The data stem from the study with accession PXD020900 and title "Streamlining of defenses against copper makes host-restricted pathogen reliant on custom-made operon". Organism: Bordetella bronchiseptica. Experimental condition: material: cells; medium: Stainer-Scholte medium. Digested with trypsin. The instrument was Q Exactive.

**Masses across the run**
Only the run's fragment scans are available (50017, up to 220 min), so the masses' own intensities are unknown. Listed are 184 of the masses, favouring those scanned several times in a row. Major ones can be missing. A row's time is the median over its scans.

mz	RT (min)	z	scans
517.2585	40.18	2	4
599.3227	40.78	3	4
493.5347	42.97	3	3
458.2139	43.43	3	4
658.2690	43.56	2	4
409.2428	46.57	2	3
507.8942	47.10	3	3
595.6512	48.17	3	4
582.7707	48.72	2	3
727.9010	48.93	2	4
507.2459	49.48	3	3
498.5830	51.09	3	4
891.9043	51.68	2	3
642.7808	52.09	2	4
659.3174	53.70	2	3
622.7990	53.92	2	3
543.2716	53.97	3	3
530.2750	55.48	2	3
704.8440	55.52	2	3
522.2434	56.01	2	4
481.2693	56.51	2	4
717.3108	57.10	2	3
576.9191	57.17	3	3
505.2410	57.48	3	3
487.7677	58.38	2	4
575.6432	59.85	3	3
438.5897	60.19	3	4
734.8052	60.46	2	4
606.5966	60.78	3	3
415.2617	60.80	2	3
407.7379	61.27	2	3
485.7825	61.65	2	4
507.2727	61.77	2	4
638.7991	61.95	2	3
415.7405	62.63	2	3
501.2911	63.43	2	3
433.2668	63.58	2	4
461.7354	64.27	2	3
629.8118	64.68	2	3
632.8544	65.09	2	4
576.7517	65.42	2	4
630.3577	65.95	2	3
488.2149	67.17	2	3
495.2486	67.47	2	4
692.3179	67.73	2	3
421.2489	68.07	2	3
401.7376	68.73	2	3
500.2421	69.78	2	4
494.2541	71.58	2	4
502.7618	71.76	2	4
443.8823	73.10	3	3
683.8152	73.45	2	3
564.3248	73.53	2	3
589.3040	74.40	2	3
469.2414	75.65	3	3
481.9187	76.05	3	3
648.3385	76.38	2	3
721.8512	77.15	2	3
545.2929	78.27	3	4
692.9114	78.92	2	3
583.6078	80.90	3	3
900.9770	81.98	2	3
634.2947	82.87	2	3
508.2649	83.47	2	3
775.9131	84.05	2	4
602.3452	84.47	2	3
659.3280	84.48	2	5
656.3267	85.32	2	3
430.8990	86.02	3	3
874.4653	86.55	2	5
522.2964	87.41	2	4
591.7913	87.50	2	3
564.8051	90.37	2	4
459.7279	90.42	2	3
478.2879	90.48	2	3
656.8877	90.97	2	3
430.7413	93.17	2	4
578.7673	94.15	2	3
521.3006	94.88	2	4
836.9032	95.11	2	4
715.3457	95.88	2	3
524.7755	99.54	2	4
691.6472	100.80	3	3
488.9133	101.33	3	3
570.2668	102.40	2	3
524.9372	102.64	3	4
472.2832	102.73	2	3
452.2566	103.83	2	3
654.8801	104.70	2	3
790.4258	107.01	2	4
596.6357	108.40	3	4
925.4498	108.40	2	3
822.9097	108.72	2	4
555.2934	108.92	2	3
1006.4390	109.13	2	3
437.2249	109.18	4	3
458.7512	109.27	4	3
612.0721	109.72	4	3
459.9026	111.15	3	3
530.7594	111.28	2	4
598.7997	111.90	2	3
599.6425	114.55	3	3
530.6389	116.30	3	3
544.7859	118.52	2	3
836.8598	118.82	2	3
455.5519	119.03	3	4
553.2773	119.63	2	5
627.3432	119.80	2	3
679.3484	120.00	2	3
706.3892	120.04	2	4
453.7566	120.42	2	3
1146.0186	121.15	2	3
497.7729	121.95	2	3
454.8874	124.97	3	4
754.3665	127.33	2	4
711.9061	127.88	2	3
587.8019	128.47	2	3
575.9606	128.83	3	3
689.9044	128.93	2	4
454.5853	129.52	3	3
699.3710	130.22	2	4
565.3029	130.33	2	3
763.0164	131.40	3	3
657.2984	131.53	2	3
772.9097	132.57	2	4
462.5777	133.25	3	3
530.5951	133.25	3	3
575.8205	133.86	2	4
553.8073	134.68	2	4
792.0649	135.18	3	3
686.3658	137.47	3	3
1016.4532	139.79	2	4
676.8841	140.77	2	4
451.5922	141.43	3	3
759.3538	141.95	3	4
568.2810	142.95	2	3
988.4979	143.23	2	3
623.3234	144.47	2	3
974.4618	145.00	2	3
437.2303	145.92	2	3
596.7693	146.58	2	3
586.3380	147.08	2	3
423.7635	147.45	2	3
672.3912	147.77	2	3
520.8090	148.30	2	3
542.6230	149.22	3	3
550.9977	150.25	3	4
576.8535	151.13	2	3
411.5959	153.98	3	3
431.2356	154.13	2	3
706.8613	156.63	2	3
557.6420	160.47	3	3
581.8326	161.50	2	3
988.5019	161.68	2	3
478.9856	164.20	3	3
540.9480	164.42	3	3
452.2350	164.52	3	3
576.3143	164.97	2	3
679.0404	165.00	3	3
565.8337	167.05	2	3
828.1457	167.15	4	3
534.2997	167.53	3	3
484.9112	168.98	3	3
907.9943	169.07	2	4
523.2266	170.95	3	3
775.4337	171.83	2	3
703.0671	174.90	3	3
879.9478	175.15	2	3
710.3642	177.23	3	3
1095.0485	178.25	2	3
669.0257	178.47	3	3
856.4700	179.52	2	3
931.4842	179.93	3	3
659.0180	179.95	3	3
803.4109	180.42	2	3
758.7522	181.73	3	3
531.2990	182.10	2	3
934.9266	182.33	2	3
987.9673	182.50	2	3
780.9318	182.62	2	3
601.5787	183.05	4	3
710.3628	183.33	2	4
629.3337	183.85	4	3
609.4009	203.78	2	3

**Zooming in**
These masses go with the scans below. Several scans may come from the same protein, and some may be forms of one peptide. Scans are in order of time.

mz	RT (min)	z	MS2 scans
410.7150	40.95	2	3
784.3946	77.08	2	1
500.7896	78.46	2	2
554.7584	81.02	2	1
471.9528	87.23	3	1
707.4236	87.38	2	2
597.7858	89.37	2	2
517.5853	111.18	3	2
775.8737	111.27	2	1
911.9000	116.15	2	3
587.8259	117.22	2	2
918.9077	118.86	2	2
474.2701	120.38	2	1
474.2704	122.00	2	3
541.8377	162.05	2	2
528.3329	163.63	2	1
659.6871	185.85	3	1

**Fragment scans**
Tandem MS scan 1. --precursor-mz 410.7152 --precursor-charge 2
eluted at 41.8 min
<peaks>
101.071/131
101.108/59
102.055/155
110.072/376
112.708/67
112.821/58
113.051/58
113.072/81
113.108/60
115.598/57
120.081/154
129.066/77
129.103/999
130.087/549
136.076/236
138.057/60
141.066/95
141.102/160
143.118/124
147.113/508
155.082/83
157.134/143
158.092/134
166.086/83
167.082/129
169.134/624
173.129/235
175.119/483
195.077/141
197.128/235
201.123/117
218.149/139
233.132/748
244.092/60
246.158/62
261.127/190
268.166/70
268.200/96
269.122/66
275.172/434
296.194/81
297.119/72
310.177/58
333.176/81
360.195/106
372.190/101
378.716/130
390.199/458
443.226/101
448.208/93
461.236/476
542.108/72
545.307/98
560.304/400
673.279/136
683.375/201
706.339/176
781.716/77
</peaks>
Top hit: KLMDADK (doubtful)
Peak identities:
- 101.108: a1
- 129.103: y1-18
- 130.087: y1-17
- 147.113: y1
- 333.176: y3
- 448.208: y4

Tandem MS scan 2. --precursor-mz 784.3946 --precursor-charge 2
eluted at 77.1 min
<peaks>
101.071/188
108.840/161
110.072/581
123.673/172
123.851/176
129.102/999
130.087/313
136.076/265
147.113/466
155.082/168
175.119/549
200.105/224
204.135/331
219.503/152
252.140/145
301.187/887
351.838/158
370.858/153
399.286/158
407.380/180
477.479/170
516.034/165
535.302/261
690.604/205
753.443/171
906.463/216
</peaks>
Top hit: QAALDYHAYPHPGK (fairly confident)
Peak identities:
- 101.071: a1
- 110.072: Imm-H
- 129.102: y1-18
- 130.087: y1-17
- 136.076: Imm-Y
- 147.113: y1
- 155.082: PG internal
- 200.105: b2
- 204.135: y2
- 301.187: y3
- 535.302: y5
- 906.463: y8

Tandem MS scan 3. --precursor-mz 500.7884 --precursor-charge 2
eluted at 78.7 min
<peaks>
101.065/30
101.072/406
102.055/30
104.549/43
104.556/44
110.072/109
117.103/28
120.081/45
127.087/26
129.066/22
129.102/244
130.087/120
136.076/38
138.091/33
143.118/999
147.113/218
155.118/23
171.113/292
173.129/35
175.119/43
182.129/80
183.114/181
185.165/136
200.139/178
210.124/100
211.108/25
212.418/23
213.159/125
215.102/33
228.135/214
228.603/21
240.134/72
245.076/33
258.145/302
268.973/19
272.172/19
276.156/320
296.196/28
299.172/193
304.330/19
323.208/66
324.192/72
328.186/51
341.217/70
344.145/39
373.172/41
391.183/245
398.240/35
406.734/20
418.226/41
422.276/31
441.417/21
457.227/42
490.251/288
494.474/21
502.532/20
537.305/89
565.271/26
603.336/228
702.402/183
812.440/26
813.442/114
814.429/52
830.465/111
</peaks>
Top hit: AVQVIVDEK (confident)
Peak identities:
- 101.072: Imm-Q
- 102.055: Imm-E
- 129.102: y1-18
- 130.087: y1-17
- 143.118: a2
- 147.113: y1
- 171.113: b2
- 185.165: VI-28 internal
- 200.139: VQ-28 internal
- 213.159: VI internal
- 215.102: VD internal
- 228.135: VQ internal
- 245.076: DE internal
- 258.145: y2-18
- 276.156: y2
- 299.172: b3
- 328.186: IVD internal
- 341.217: QVI internal
- 344.145: VDE internal
- 373.172: y3-18
- 391.183: y3
- 398.240: b4
- 406.734: y7-18(2+)
- 457.227: IVDE internal
- 490.251: y4
- 603.336: y5
- 702.402: y6
- 813.442: y7-17
- 830.465: y7

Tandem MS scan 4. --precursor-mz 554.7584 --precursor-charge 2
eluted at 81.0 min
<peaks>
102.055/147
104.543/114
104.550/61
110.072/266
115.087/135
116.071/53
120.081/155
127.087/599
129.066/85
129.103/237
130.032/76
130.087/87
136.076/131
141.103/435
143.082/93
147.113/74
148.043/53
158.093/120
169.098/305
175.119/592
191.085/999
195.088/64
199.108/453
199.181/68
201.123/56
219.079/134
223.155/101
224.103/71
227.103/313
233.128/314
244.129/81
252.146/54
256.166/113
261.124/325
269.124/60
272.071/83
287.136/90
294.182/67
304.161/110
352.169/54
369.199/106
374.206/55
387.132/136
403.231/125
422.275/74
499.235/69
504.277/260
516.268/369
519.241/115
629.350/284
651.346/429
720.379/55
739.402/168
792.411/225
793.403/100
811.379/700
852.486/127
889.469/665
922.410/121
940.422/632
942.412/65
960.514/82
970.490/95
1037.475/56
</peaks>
Top hit: APEC[Carbamidomethyl]FTVER (confident)
Peak identities:
- 102.055: Imm-E
- 120.081: Imm-F
- 141.103: a2
- 158.093: y1-17
- 169.098: b2
- 175.119: y1
- 244.129: y4-17(2+)
- 287.136: y2-17
- 304.161: y2
- 387.132: PEC[Carbamidomethyl] internal
- 403.231: y3
- 504.277: y4
- 519.241: y8(2+)
- 651.346: y5
- 811.379: y6
- 922.410: y7-18
- 940.422: y7
- 1037.475: y8
Another precursor seems to contribute: AAILTTDKFK (2+, m/z 554.32): b2 143.082, y1 147.113, b3 256.166, y2 294.182, y3 422.275, y6 739.402, y7 852.486

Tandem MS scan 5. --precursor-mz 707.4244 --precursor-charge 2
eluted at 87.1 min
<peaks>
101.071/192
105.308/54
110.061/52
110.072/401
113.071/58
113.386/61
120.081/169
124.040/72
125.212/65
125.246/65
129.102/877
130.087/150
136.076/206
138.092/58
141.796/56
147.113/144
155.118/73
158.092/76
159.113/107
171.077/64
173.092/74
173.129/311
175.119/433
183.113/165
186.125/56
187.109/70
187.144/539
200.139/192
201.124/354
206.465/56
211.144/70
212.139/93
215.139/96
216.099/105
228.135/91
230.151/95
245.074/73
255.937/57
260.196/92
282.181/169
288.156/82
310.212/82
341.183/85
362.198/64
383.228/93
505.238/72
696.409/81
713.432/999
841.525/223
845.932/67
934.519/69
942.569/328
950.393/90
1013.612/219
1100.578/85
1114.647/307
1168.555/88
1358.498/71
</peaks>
Top hit: ISVTATKPLVTQR (confident)
Peak identities:
- 101.071: Imm-Q
- 158.092: y1-17
- 159.113: SV-28 internal
- 173.092: TA internal
- 173.129: a2
- 175.119: y1
- 183.113: b2-18
- 187.109: SV internal
- 201.124: b2
- 211.144: PL internal
- 212.139: TK-18 internal
- 230.151: TK internal
- 282.181: b3-18
- 288.156: SVT internal
- 310.212: PLV internal
- 383.228: b4-18
- 696.409: y6-17
- 713.432: y6
- 841.525: y7
- 942.569: y8
- 1013.612: y9
- 1114.647: y10

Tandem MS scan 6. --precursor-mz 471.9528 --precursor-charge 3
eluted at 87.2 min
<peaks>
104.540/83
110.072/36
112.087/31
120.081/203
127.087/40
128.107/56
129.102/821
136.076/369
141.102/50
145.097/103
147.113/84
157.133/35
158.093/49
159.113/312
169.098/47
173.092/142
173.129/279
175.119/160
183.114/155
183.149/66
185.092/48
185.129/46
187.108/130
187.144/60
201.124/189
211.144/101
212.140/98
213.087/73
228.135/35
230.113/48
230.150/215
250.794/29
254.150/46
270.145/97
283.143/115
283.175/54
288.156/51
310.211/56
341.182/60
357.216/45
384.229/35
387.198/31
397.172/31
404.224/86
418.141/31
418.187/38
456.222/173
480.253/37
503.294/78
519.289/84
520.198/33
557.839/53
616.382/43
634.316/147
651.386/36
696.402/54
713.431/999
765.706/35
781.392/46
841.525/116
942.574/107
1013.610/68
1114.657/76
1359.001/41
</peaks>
The same neutral mass as scan 5, at another charge and at about the same time. Shared peaks include that scan's b2, y1, y6, y7, y8, y9 and y10.
Top hit: ISVTATKPLVTQR (confident)
Peak identities:
- 112.087: Imm-R-17
- 158.093: y1-17
- 173.129: a2
- 175.119: y1
- 183.114: b2-18
- 201.124: b2
- 270.145: SVT-18 internal
- 288.156: SVT internal
- 310.211: PLV internal
- 357.216: y6(2+)
- 387.198: y3-17
- 404.224: y3
- 503.294: y4
- 616.382: y5
- 696.402: y6-17
- 713.431: y6
- 841.525: y7
- 942.574: y8
- 1013.610: y9
- 1114.657: y10

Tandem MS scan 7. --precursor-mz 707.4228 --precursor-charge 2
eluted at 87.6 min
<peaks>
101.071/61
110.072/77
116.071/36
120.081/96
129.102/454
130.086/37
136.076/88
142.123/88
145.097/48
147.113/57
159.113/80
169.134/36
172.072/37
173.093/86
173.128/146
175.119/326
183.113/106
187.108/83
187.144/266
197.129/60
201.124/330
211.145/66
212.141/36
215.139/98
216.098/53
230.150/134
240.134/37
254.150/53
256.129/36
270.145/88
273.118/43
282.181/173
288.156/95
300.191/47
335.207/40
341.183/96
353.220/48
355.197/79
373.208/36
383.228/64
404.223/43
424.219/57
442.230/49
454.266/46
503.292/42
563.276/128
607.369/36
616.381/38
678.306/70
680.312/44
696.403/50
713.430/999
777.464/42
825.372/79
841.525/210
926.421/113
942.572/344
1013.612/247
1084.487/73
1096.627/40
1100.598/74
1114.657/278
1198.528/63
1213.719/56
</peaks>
Same precursor as scan 5. The peaks in common include scan 5's b2, y1, y6, y7, y8, y9 and y10.
Top hit: ISVTATKPLVTQR (confident)
Peak identities:
- 101.071: Imm-Q
- 145.097: TA-28 internal
- 159.113: SV-28 internal
- 173.093: TA internal
- 173.128: a2
- 175.119: y1
- 183.113: b2-18
- 187.108: SV internal
- 201.124: b2
- 211.145: PL internal
- 212.141: TK-18 internal
- 230.150: TK internal
- 270.145: SVT-18 internal
- 282.181: b3-18
- 288.156: SVT internal
- 300.191: b3
- 373.208: VTAT internal
- 383.228: b4-18
- 404.223: y3
- 454.266: b5-18
- 503.292: y4
- 607.369: y11(2+)
- 616.381: y5
- 696.403: y6-17
- 713.430: y6
- 841.525: y7
- 942.572: y8
- 1013.612: y9
- 1114.657: y10
- 1213.719: y11

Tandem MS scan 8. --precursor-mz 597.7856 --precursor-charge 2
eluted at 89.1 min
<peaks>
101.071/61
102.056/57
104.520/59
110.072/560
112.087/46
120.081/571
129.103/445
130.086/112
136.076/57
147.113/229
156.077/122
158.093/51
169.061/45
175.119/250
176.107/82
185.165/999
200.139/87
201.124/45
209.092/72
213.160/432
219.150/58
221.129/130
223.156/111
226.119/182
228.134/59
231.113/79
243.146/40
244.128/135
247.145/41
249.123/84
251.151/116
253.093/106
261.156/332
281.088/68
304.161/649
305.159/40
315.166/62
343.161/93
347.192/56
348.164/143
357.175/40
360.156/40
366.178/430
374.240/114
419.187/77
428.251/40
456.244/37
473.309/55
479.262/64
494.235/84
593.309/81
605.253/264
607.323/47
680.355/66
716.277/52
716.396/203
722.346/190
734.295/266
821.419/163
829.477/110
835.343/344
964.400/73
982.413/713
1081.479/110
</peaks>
Top hit: IVFTEGEDER (confident)
Peak identities:
- 102.056: Imm-E
- 112.087: Imm-R-17
- 120.081: Imm-F
- 158.093: y1-17
- 175.119: y1
- 185.165: a2
- 213.160: b2
- 219.150: VF-28 internal
- 221.129: FT-28 internal
- 231.113: FT-18 internal
- 247.145: VF internal
- 249.123: FT internal
- 304.161: y2
- 419.187: y3
- 605.253: y5
- 716.277: y6-18
- 734.295: y6
- 835.343: y7
- 964.400: y8-18
- 982.413: y8
- 1081.479: y9
Another precursor seems to contribute: LDHLGADVINK (2+, m/z 597.83): y1 147.113, y2 261.156, b3 366.178, y3 374.240, y4 473.309, b4 479.262, b6 607.323, y7 716.396, b7 722.346, b8 821.419, y8 829.477

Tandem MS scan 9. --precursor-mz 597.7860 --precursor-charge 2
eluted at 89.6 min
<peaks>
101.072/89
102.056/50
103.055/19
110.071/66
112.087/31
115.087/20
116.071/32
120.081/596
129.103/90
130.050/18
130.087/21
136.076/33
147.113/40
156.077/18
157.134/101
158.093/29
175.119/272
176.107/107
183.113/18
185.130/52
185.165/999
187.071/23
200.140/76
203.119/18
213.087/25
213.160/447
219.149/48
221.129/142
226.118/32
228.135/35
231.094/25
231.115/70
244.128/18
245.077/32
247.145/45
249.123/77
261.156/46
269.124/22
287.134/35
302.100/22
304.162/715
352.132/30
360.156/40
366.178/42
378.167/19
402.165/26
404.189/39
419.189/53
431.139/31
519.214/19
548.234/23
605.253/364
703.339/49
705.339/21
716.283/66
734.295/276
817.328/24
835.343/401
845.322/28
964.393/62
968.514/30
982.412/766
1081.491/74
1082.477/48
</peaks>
Same precursor as scan 8. Shared peaks include scan 8's y1, y2, y3, y5, y6, y7, y8 and y9.
Top hit: IVFTEGEDER (confident)
Peak identities:
- 102.056: Imm-E
- 112.087: Imm-R-17
- 120.081: Imm-F
- 158.093: y1-17
- 175.119: y1
- 185.165: a2
- 187.071: EG internal
- 213.160: b2
- 219.149: VF-28 internal
- 221.129: FT-28 internal
- 231.115: FT-18 internal
- 245.077: ED internal
- 247.145: VF internal
- 249.123: FT internal
- 287.134: y2-17
- 302.100: GED internal
- 304.162: y2
- 360.156: FTE-18 internal
- 378.167: FTE internal
- 402.165: y3-17
- 419.189: y3
- 431.139: EGED internal
- 548.234: y4
- 605.253: y5
- 716.283: y6-18
- 734.295: y6
- 817.328: y7-18
- 835.343: y7
- 964.393: y8-18
- 982.412: y8
- 1081.491: y9

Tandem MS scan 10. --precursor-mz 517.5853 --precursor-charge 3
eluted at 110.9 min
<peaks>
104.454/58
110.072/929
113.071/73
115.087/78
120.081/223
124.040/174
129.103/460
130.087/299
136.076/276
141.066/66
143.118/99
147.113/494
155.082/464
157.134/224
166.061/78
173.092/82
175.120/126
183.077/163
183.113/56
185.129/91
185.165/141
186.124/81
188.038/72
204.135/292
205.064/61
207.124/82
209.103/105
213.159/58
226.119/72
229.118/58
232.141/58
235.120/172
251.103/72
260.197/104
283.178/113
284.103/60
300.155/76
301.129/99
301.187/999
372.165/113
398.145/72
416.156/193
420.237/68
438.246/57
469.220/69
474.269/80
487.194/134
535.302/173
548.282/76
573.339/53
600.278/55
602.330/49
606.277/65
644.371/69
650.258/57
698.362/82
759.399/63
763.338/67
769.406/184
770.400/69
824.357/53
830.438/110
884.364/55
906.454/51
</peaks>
Compared with scan 2, the neutral mass is about 17.04 Da lighter. The peaks in common include scan 2's y1, y2, y3, y5 and y8.
Top hit: [Gln->pyro-Glu]-QAALDYHAYPHPGK (confident)
Peak identities:
- 110.072: Imm-H
- 129.103: y1-18
- 130.087: y1-17
- 136.076: Imm-Y
- 147.113: y1
- 155.082: a2
- 157.134: AL-28 internal
- 183.077: b2
- 185.129: AL internal
- 186.124: y2-18
- 204.135: y2
- 207.124: PH-28 internal
- 209.103: HA internal
- 226.119: a3
- 229.118: LD internal
- 235.120: PH internal
- 283.178: y3-18
- 300.155: ALD internal
- 301.129: YH internal
- 301.187: y3
- 372.165: YHA internal
- 416.156: DYH internal
- 420.237: y4-18
- 438.246: y4
- 469.220: HAYP internal
- 487.194: DYHA internal
- 535.302: y5
- 698.362: y6
- 769.406: y7
- 906.454: y8

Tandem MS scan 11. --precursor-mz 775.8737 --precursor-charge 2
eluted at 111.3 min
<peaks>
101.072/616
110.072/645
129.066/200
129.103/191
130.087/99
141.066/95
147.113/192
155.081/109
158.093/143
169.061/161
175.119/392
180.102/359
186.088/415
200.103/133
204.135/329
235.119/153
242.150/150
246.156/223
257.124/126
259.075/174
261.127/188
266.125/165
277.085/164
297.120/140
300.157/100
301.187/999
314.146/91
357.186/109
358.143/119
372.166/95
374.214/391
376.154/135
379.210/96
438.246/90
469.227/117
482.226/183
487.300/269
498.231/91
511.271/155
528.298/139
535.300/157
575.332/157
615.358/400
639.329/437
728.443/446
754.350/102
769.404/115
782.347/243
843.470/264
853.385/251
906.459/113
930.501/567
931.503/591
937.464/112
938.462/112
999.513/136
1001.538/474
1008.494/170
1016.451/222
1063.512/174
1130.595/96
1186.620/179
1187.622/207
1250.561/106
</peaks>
The same neutral mass as scan 10, at another charge and at about the same time. The peaks in common include scan 10's y1, y2, y3, y4, y5, y7 and y8.
Top hit: [Gln->pyro-Glu]-QAALDYHAYPHPGK (confident)
Peak identities:
- 101.072: Imm-Q
- 110.072: Imm-H
- 129.103: y1-18
- 130.087: y1-17
- 147.113: y1
- 155.081: a2
- 204.135: y2
- 300.157: ALD internal
- 301.187: y3
- 372.166: YHA internal
- 438.246: y4
- 482.226: b5
- 535.300: y5
- 754.350: a7
- 769.404: y7
- 782.347: b7
- 853.385: b8
- 906.459: y8
- 1016.451: b9
- 1250.561: b11
Another precursor seems to contribute: IM[Oxidation]IHQPSGGAQGQASDIQIQAR (3+, m/z 774.73): y1 175.119, y2 246.156, b2 261.127, b3 374.214, y4 487.300, b4 511.271, y5 615.358, b5 639.329, y6 728.443, y7 843.470, y8 930.501, b9 937.464, y9 1001.538, b10 1008.494, y11 1186.620

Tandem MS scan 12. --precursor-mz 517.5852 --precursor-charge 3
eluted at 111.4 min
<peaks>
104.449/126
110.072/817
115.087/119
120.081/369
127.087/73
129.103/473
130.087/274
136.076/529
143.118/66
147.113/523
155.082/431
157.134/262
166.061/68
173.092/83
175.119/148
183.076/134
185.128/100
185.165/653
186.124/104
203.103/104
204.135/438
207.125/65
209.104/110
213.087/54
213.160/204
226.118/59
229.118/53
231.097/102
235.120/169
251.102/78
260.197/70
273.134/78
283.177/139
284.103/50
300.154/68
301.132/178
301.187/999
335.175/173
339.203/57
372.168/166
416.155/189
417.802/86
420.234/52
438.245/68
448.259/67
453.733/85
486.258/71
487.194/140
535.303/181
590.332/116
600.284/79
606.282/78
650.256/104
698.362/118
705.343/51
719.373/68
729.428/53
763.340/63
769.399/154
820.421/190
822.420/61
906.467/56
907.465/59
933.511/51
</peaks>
Same precursor as scan 10. Recurring here: scan 10's b2, y1, y2, y3, y4, y5, y6 and y7.
Top hit: [Gln->pyro-Glu]-QAALDYHAYPHPGK (confident)
Peak identities:
- 110.072: Imm-H
- 129.103: y1-18
- 130.087: y1-17
- 136.076: Imm-Y
- 147.113: y1
- 155.082: a2
- 157.134: AL-28 internal
- 183.076: b2
- 185.128: AL internal
- 186.124: y2-18
- 204.135: y2
- 207.125: PH-28 internal
- 209.104: HA internal
- 226.118: a3
- 229.118: LD internal
- 235.120: PH internal
- 273.134: YH-28 internal
- 283.177: y3-18
- 300.154: ALD internal
- 301.132: YH internal
- 301.187: y3
- 372.168: YHA internal
- 416.155: DYH internal
- 420.234: y4-18
- 438.245: y4
- 453.733: y8(2+)
- 487.194: DYHA internal
- 535.303: y5
- 698.362: y6
- 769.399: y7
Another precursor seems to contribute: VLTEAAIMGK (2+, m/z 516.79): b2 213.160, y3 335.175, y4 448.259, y6 590.332, y7 719.373, y8 820.421, y9 933.511

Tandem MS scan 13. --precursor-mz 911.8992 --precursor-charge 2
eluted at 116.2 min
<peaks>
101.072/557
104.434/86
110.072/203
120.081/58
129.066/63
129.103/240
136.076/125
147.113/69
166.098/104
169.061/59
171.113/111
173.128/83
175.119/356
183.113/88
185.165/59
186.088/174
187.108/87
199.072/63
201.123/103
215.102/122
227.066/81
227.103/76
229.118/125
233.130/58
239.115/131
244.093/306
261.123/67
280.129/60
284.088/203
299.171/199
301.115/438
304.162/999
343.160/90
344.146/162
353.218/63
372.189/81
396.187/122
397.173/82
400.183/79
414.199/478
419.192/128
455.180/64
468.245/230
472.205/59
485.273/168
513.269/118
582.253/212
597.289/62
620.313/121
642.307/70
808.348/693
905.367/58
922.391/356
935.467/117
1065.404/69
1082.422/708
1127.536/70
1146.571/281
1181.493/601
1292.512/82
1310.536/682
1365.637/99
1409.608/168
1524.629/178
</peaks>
Top hit: LGQDVEVC[Carbamidomethyl]NPEYDER (confident)
Peak identities:
- 101.072: Imm-Q
- 136.076: Imm-Y
- 171.113: b2
- 175.119: y1
- 186.088: GQ internal
- 187.108: DV-28 internal
- 201.123: VE-28 internal
- 215.102: DV internal
- 227.103: PE internal
- 229.118: VE internal
- 244.093: QD internal
- 299.171: b3
- 301.115: GQD internal
- 304.162: y2
- 343.160: QDV internal
- 344.146: DVE internal
- 396.187: b4-18
- 397.173: b4-17
- 400.183: GQDV internal
- 414.199: b4
- 419.192: y3
- 472.205: QDVE internal
- 485.273: a5
- 513.269: b5
- 582.253: y4
- 642.307: b6
- 808.348: y6
- 905.367: y7-17
- 922.391: y7
- 1065.404: y8-17
- 1082.422: y8
- 1181.493: y9
- 1292.512: y10-18
- 1310.536: y10
- 1409.608: y11
- 1524.629: y12

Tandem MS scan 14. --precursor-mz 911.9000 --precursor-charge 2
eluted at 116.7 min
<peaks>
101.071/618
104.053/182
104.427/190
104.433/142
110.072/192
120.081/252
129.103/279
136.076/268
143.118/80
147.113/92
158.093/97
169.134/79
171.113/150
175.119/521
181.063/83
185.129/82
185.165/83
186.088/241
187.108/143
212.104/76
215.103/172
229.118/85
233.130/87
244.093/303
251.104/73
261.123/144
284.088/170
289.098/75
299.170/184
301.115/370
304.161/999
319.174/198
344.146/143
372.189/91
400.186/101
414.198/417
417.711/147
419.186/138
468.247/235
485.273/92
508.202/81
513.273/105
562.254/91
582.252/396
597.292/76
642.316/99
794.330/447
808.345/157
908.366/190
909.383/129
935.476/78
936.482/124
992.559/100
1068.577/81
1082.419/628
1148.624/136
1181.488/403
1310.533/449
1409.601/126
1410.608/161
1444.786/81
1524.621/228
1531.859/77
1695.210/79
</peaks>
Same precursor as scan 13. The peaks in common include scan 13's y3, y4, y6, y8, y9, y10, y11 and y12.
Top hit: LGQDVEVC[Carbamidomethyl]NPEYDER (confident)
Peak identities:
- 101.071: Imm-Q
- 136.076: Imm-Y
- 143.118: a2
- 158.093: y1-17
- 171.113: b2
- 175.119: y1
- 186.088: GQ internal
- 187.108: DV-28 internal
- 212.104: NP internal
- 215.103: DV internal
- 229.118: VE internal
- 244.093: QD internal
- 299.170: b3
- 301.115: GQD internal
- 304.161: y2
- 344.146: DVE internal
- 414.198: b4
- 419.186: y3
- 582.252: y4
- 642.316: b6
- 808.345: y6
- 1082.419: y8
- 1181.488: y9
- 1310.533: y10
- 1409.601: y11
- 1410.608: y11 isotope
- 1524.621: y12

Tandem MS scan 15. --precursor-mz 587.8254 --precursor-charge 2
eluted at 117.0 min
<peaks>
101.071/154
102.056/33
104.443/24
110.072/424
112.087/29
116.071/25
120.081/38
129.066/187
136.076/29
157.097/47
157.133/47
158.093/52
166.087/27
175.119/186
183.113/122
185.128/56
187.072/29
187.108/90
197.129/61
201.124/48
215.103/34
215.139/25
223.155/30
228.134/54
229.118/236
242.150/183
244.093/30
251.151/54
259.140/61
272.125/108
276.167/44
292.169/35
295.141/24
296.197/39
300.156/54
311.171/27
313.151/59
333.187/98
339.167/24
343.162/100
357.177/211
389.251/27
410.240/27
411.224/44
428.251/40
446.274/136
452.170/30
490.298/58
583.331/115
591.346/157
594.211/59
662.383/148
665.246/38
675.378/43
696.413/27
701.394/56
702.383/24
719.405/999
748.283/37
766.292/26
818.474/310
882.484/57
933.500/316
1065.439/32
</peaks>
Top hit: GALDVGATTITR (confident)
Peak identities:
- 101.071: a2
- 112.087: Imm-R-17
- 129.066: b2
- 157.097: VG internal
- 157.133: AL-28 internal
- 158.093: y1-17
- 175.119: y1
- 185.128: AL internal
- 187.108: DV-28 internal
- 197.129: TI-18 internal
- 201.124: LD-28 internal
- 215.103: DV internal
- 215.139: TI internal
- 228.134: VGA internal
- 229.118: LD internal
- 242.150: b3
- 259.140: y2-17
- 272.125: DVG internal
- 276.167: y2
- 300.156: ALD internal
- 339.167: b4-18
- 343.162: DVGA internal
- 357.177: b4
- 389.251: y3
- 490.298: y4
- 591.346: y5
- 662.383: y6
- 701.394: y7-18
- 702.383: y7-17
- 719.405: y7
- 818.474: y8
- 933.500: y9

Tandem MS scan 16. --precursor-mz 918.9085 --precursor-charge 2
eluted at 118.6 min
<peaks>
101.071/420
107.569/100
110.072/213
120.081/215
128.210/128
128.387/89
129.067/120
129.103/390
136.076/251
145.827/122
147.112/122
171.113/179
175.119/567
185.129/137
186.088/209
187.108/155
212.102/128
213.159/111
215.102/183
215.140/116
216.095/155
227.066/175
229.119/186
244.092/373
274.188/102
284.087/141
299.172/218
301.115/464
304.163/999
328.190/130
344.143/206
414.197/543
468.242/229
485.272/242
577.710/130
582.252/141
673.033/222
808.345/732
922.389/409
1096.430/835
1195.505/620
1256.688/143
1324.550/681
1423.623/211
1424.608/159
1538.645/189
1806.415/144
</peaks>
Compared with scan 14, this peptide measures about 14.02 Da heavier. The peaks in common include scan 14's b2, b3, b4, y1, y2, y4 and y6. Moved by the same mass: scan 14's y8 to 1096.430, y9 to 1195.505, y10 to 1324.550, y11 to 1423.623, y12 to 1538.645.
Top hit: LGQDVEVC[Propionamide]NPEYDER (fairly confident)
Peak identities:
- 101.071: Imm-Q
- 136.076: Imm-Y
- 171.113: b2
- 175.119: y1
- 186.088: GQ internal
- 187.108: DV-28 internal
- 212.102: NP internal
- 215.102: DV internal
- 229.119: VE internal
- 244.092: QD internal
- 299.172: b3
- 301.115: GQD internal
- 304.163: y2
- 328.190: VEV internal
- 344.143: DVE internal
- 414.197: b4
- 582.252: y4
- 808.345: y6
- 922.389: y7
- 1096.430: y8
- 1195.505: y9
- 1324.550: y10
- 1423.623: y11
- 1538.645: y12

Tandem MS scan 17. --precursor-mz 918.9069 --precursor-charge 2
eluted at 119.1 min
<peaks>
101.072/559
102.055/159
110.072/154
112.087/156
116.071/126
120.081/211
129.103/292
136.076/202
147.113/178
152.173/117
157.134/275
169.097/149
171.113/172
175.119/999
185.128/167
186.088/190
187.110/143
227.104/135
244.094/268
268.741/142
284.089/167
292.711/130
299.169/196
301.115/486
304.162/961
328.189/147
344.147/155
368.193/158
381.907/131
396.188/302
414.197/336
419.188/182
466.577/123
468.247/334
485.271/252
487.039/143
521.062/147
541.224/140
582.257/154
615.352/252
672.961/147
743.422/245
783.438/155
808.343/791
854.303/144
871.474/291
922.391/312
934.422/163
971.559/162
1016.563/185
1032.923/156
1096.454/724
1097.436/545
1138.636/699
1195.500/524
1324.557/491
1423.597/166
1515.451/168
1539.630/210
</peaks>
The same precursor as scan 16. Shared peaks include that scan's y2, y4, y6, y7, y8, y9, y10 and y11.
Top hit: LGQDVEVC[Propionamide]NPEYDER (fairly confident)
Peak identities:
- 101.072: Imm-Q
- 102.055: Imm-E
- 112.087: Imm-R-17
- 136.076: Imm-Y
- 171.113: b2
- 175.119: y1
- 186.088: GQ internal
- 227.104: PE internal
- 244.094: QD internal
- 299.169: b3
- 301.115: GQD internal
- 304.162: y2
- 328.189: VEV internal
- 344.147: DVE internal
- 396.188: b4-18
- 414.197: b4
- 419.188: y3
- 582.257: y4
- 808.343: y6
- 922.391: y7
- 1096.454: y8
- 1195.500: y9
- 1324.557: y10
- 1423.597: y11

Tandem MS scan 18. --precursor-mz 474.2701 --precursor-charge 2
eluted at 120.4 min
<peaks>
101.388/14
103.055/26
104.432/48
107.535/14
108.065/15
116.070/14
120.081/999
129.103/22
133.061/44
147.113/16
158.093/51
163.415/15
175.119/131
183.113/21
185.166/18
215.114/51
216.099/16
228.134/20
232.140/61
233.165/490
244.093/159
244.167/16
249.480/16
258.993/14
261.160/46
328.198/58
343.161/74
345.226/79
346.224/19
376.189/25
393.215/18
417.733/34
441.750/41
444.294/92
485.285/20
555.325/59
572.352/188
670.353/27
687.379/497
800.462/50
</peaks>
Top hit: FIDQVIGR (confident)
Peak identities:
- 120.081: Imm-F
- 158.093: y1-17
- 175.119: y1
- 215.114: y2-17
- 216.099: DQ-28 internal
- 228.134: QV internal
- 232.140: y2
- 233.165: a2
- 244.093: DQ internal
- 261.160: b2
- 328.198: y3-17
- 343.161: DQV internal
- 345.226: y3
- 376.189: b3
- 444.294: y4
- 555.325: y5-17
- 572.352: y5
- 670.353: y6-17
- 687.379: y6
- 800.462: y7

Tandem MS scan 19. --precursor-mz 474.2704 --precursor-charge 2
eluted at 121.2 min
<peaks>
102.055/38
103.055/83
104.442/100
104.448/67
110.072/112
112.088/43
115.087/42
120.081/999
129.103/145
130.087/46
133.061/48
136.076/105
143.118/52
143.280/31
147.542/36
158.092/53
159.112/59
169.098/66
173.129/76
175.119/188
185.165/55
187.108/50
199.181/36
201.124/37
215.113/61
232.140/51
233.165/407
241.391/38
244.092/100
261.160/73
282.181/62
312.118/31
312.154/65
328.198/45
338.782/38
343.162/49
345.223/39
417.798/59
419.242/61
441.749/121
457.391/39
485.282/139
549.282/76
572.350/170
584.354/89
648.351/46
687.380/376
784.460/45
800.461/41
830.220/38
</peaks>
The same precursor as scan 18. Shared peaks include that scan's b2, y1, y2, y3, y5, y6 and y7.
Top hit: FIDQVIGR (confident)
Peak identities:
- 112.088: Imm-R-17
- 120.081: Imm-F
- 158.092: y1-17
- 175.119: y1
- 215.113: y2-17
- 232.140: y2
- 233.165: a2
- 244.092: DQ internal
- 261.160: b2
- 328.198: y3-17
- 343.162: DQV internal
- 345.223: y3
- 572.350: y5
- 687.380: y6
- 800.461: y7

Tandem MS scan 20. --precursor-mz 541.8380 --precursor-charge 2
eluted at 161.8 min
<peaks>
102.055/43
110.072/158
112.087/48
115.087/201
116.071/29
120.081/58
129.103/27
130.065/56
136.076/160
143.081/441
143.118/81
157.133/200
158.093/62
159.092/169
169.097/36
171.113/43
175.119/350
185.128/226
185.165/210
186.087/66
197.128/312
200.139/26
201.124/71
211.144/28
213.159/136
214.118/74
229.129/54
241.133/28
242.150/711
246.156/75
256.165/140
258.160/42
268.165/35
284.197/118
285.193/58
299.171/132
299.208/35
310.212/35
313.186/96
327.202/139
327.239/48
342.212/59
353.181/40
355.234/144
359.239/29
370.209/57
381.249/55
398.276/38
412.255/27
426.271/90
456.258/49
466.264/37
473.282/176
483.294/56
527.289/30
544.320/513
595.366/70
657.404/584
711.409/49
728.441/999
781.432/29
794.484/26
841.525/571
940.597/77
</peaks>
Top hit: AAVLAIANLAR (confident)
Peak identities:
- 112.087: Imm-R-17
- 115.087: a2
- 143.081: b2
- 143.118: AV-28 internal
- 157.133: LA-28 internal
- 158.093: y1-17
- 171.113: AV internal
- 175.119: y1
- 185.128: LA internal
- 185.165: VL-28 internal
- 186.087: AN internal
- 213.159: VL internal
- 229.129: y2-17
- 242.150: b3
- 246.156: y2
- 256.165: AIA internal
- 284.197: AVL internal
- 299.171: IAN internal
- 327.239: a4
- 342.212: y3-17
- 355.234: b4
- 359.239: y3
- 370.209: AIAN internal
- 398.276: a5
- 412.255: IANL internal
- 426.271: b5
- 456.258: y4-17
- 473.282: y4
- 527.289: y5-17
- 544.320: y5
- 657.404: y6
- 711.409: y7-17
- 728.441: y7
- 841.525: y8
- 940.597: y9

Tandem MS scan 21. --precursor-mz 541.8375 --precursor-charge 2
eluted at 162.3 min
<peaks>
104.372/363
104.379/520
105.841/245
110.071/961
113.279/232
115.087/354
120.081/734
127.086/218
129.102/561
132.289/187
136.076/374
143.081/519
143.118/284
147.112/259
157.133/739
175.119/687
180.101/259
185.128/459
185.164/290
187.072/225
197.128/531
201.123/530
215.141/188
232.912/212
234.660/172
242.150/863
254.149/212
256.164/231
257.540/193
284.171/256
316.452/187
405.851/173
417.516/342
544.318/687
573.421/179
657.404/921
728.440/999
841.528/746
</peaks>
The same precursor as scan 20. The peaks in common include that scan's b2, b3, y1, y5, y6, y7 and y8.
Top hit: AAVLAIANLAR (confident)
Peak identities:
- 115.087: a2
- 143.081: b2
- 175.119: y1
- 242.150: b3
- 256.164: AIA internal
- 544.318: y5
- 657.404: y6
- 728.440: y7
- 841.528: y8

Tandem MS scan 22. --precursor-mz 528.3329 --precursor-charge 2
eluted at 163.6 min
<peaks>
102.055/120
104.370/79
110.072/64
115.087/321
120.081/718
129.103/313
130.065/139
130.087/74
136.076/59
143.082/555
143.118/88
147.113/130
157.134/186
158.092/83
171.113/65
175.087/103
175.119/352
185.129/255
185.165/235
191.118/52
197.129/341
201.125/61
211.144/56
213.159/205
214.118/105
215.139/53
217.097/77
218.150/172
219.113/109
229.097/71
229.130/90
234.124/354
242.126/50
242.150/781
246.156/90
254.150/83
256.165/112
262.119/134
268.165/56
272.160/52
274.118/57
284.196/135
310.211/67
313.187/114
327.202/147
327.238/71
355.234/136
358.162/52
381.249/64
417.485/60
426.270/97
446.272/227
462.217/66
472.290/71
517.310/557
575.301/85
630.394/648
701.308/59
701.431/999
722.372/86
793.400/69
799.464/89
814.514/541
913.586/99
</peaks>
Top hit: AAVLAIASLAR (confident)
Peak identities:
- 115.087: a2
- 143.082: b2
- 143.118: AV-28 internal
- 157.134: LA-28 internal
- 158.092: y1-17
- 171.113: AV internal
- 175.119: y1
- 185.129: LA internal
- 185.165: VL-28 internal
- 201.125: SL internal
- 213.159: VL internal
- 229.130: y2-17
- 242.150: b3
- 246.156: y2
- 254.150: IAS-18 internal
- 256.165: AIA internal
- 272.160: IAS internal
- 284.196: AVL internal
- 327.238: a4
- 355.234: b4
- 426.270: b5
- 446.272: y4
- 517.310: y5
- 630.394: y6
- 701.431: y7
- 814.514: y8
- 913.586: y9

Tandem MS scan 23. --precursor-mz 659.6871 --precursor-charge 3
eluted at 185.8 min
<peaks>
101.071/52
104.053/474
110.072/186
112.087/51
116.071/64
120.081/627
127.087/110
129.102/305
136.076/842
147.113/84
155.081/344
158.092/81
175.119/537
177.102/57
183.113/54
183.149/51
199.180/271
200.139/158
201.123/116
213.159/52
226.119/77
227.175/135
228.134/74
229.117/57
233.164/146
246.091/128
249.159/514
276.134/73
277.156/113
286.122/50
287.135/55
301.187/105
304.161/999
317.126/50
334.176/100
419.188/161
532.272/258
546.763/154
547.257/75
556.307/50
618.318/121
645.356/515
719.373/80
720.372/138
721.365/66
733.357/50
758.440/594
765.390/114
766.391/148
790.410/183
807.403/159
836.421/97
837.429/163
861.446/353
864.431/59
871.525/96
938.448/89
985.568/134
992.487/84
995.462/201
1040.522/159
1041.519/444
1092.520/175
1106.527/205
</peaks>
Top hit: KPGATTYAAMNILLLDER (confident)
Peak identities:
- 104.053: Imm-M
- 112.087: Imm-R-17
- 127.087: PG-28 internal
- 136.076: Imm-Y
- 155.081: PG internal
- 158.092: y1-17
- 175.119: y1
- 199.180: IL-28 internal
- 201.123: LD-28 internal
- 226.119: PGA internal
- 227.175: IL internal
- 228.134: b5(2+)
- 229.117: LD internal
- 246.091: MN internal
- 287.135: y2-17
- 304.161: y2
- 317.126: AMN internal
- 419.188: y3
- 532.272: y4
- 556.307: b6
- 645.356: y5
- 719.373: b7
- 758.440: y6
- 790.410: b8
- 861.446: b9
- 871.525: y7
- 985.568: y8
- 992.487: b10
- 1106.527: b11
Another precursor seems to contribute: YIGFAFGSGLER (2+, m/z 658.83): b2 277.156, b3 334.176, y6 618.318, y7 765.390, y8 836.421, y10 1040.522

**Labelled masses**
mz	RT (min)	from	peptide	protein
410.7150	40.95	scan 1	KLMDADK (only a guess)	Phosphate acetyl/butyryl transferase (A0ABR4RK67), if the peptide is right
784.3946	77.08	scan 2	QAALDYHAYPHPGK	Phosphate acetyl/butyryl transferase (A0ABR4RK67)
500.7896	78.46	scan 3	AVQVIVDEK	Phosphate acetyl/butyryl transferase (A0ABR4RK67)
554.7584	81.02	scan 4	APEC[Carbamidomethyl]FTVER	Phosphate acetyl/butyryl transferase (A0ABR4RK67)
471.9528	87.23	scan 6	ISVTATKPLVTQR	Phosphate acetyl/butyryl transferase (A0ABR4RK67)
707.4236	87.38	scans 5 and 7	ISVTATKPLVTQR	Phosphate acetyl/butyryl transferase (A0ABR4RK67)
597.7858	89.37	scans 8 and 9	IVFTEGEDER	Phosphate acetyl/butyryl transferase (A0ABR4RK67)
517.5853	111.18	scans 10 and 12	[Gln->pyro-Glu]-QAALDYHAYPHPGK	Phosphate acetyl/butyryl transferase (A0ABR4RK67)
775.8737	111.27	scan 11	[Gln->pyro-Glu]-QAALDYHAYPHPGK	Phosphate acetyl/butyryl transferase (A0ABR4RK67)
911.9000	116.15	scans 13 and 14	LGQDVEVC[Carbamidomethyl]NPEYDER	Phosphate acetyl/butyryl transferase (A0ABR4RK67)
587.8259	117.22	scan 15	GALDVGATTITR	Phosphate acetyl/butyryl transferase (A0ABR4RK67)
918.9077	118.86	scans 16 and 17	LGQDVEVC[Propionamide]NPEYDER	Phosphate acetyl/butyryl transferase (A0ABR4RK67)
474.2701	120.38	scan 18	FIDQVIGR	Phosphate acetyl/butyryl transferase (A0ABR4RK67)
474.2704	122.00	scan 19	FIDQVIGR	Phosphate acetyl/butyryl transferase (A0ABR4RK67)
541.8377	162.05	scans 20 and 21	AAVLAIANLAR	a variant or close relative of Phosphate acetyl/butyryl transferase (A0ABR4RK67)
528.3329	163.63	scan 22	AAVLAIASLAR	Phosphate acetyl/butyryl transferase (A0ABR4RK67)
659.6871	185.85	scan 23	KPGATTYAAMNILLLDER	Phosphate acetyl/butyryl transferase (A0ABR4RK67)

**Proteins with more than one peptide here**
- Scans 2, 3, 4, 5, 6, 7, 8, 9, 10, 11, 12, 13, 14, 15, 16, 17, 18, 19, 20, 21, 22 and 23: 11 peptides of Phosphate acetyl/butyryl transferase (L490_0684, A0ABR4RK67) or of its close relatives. Scan 1 may belong here too.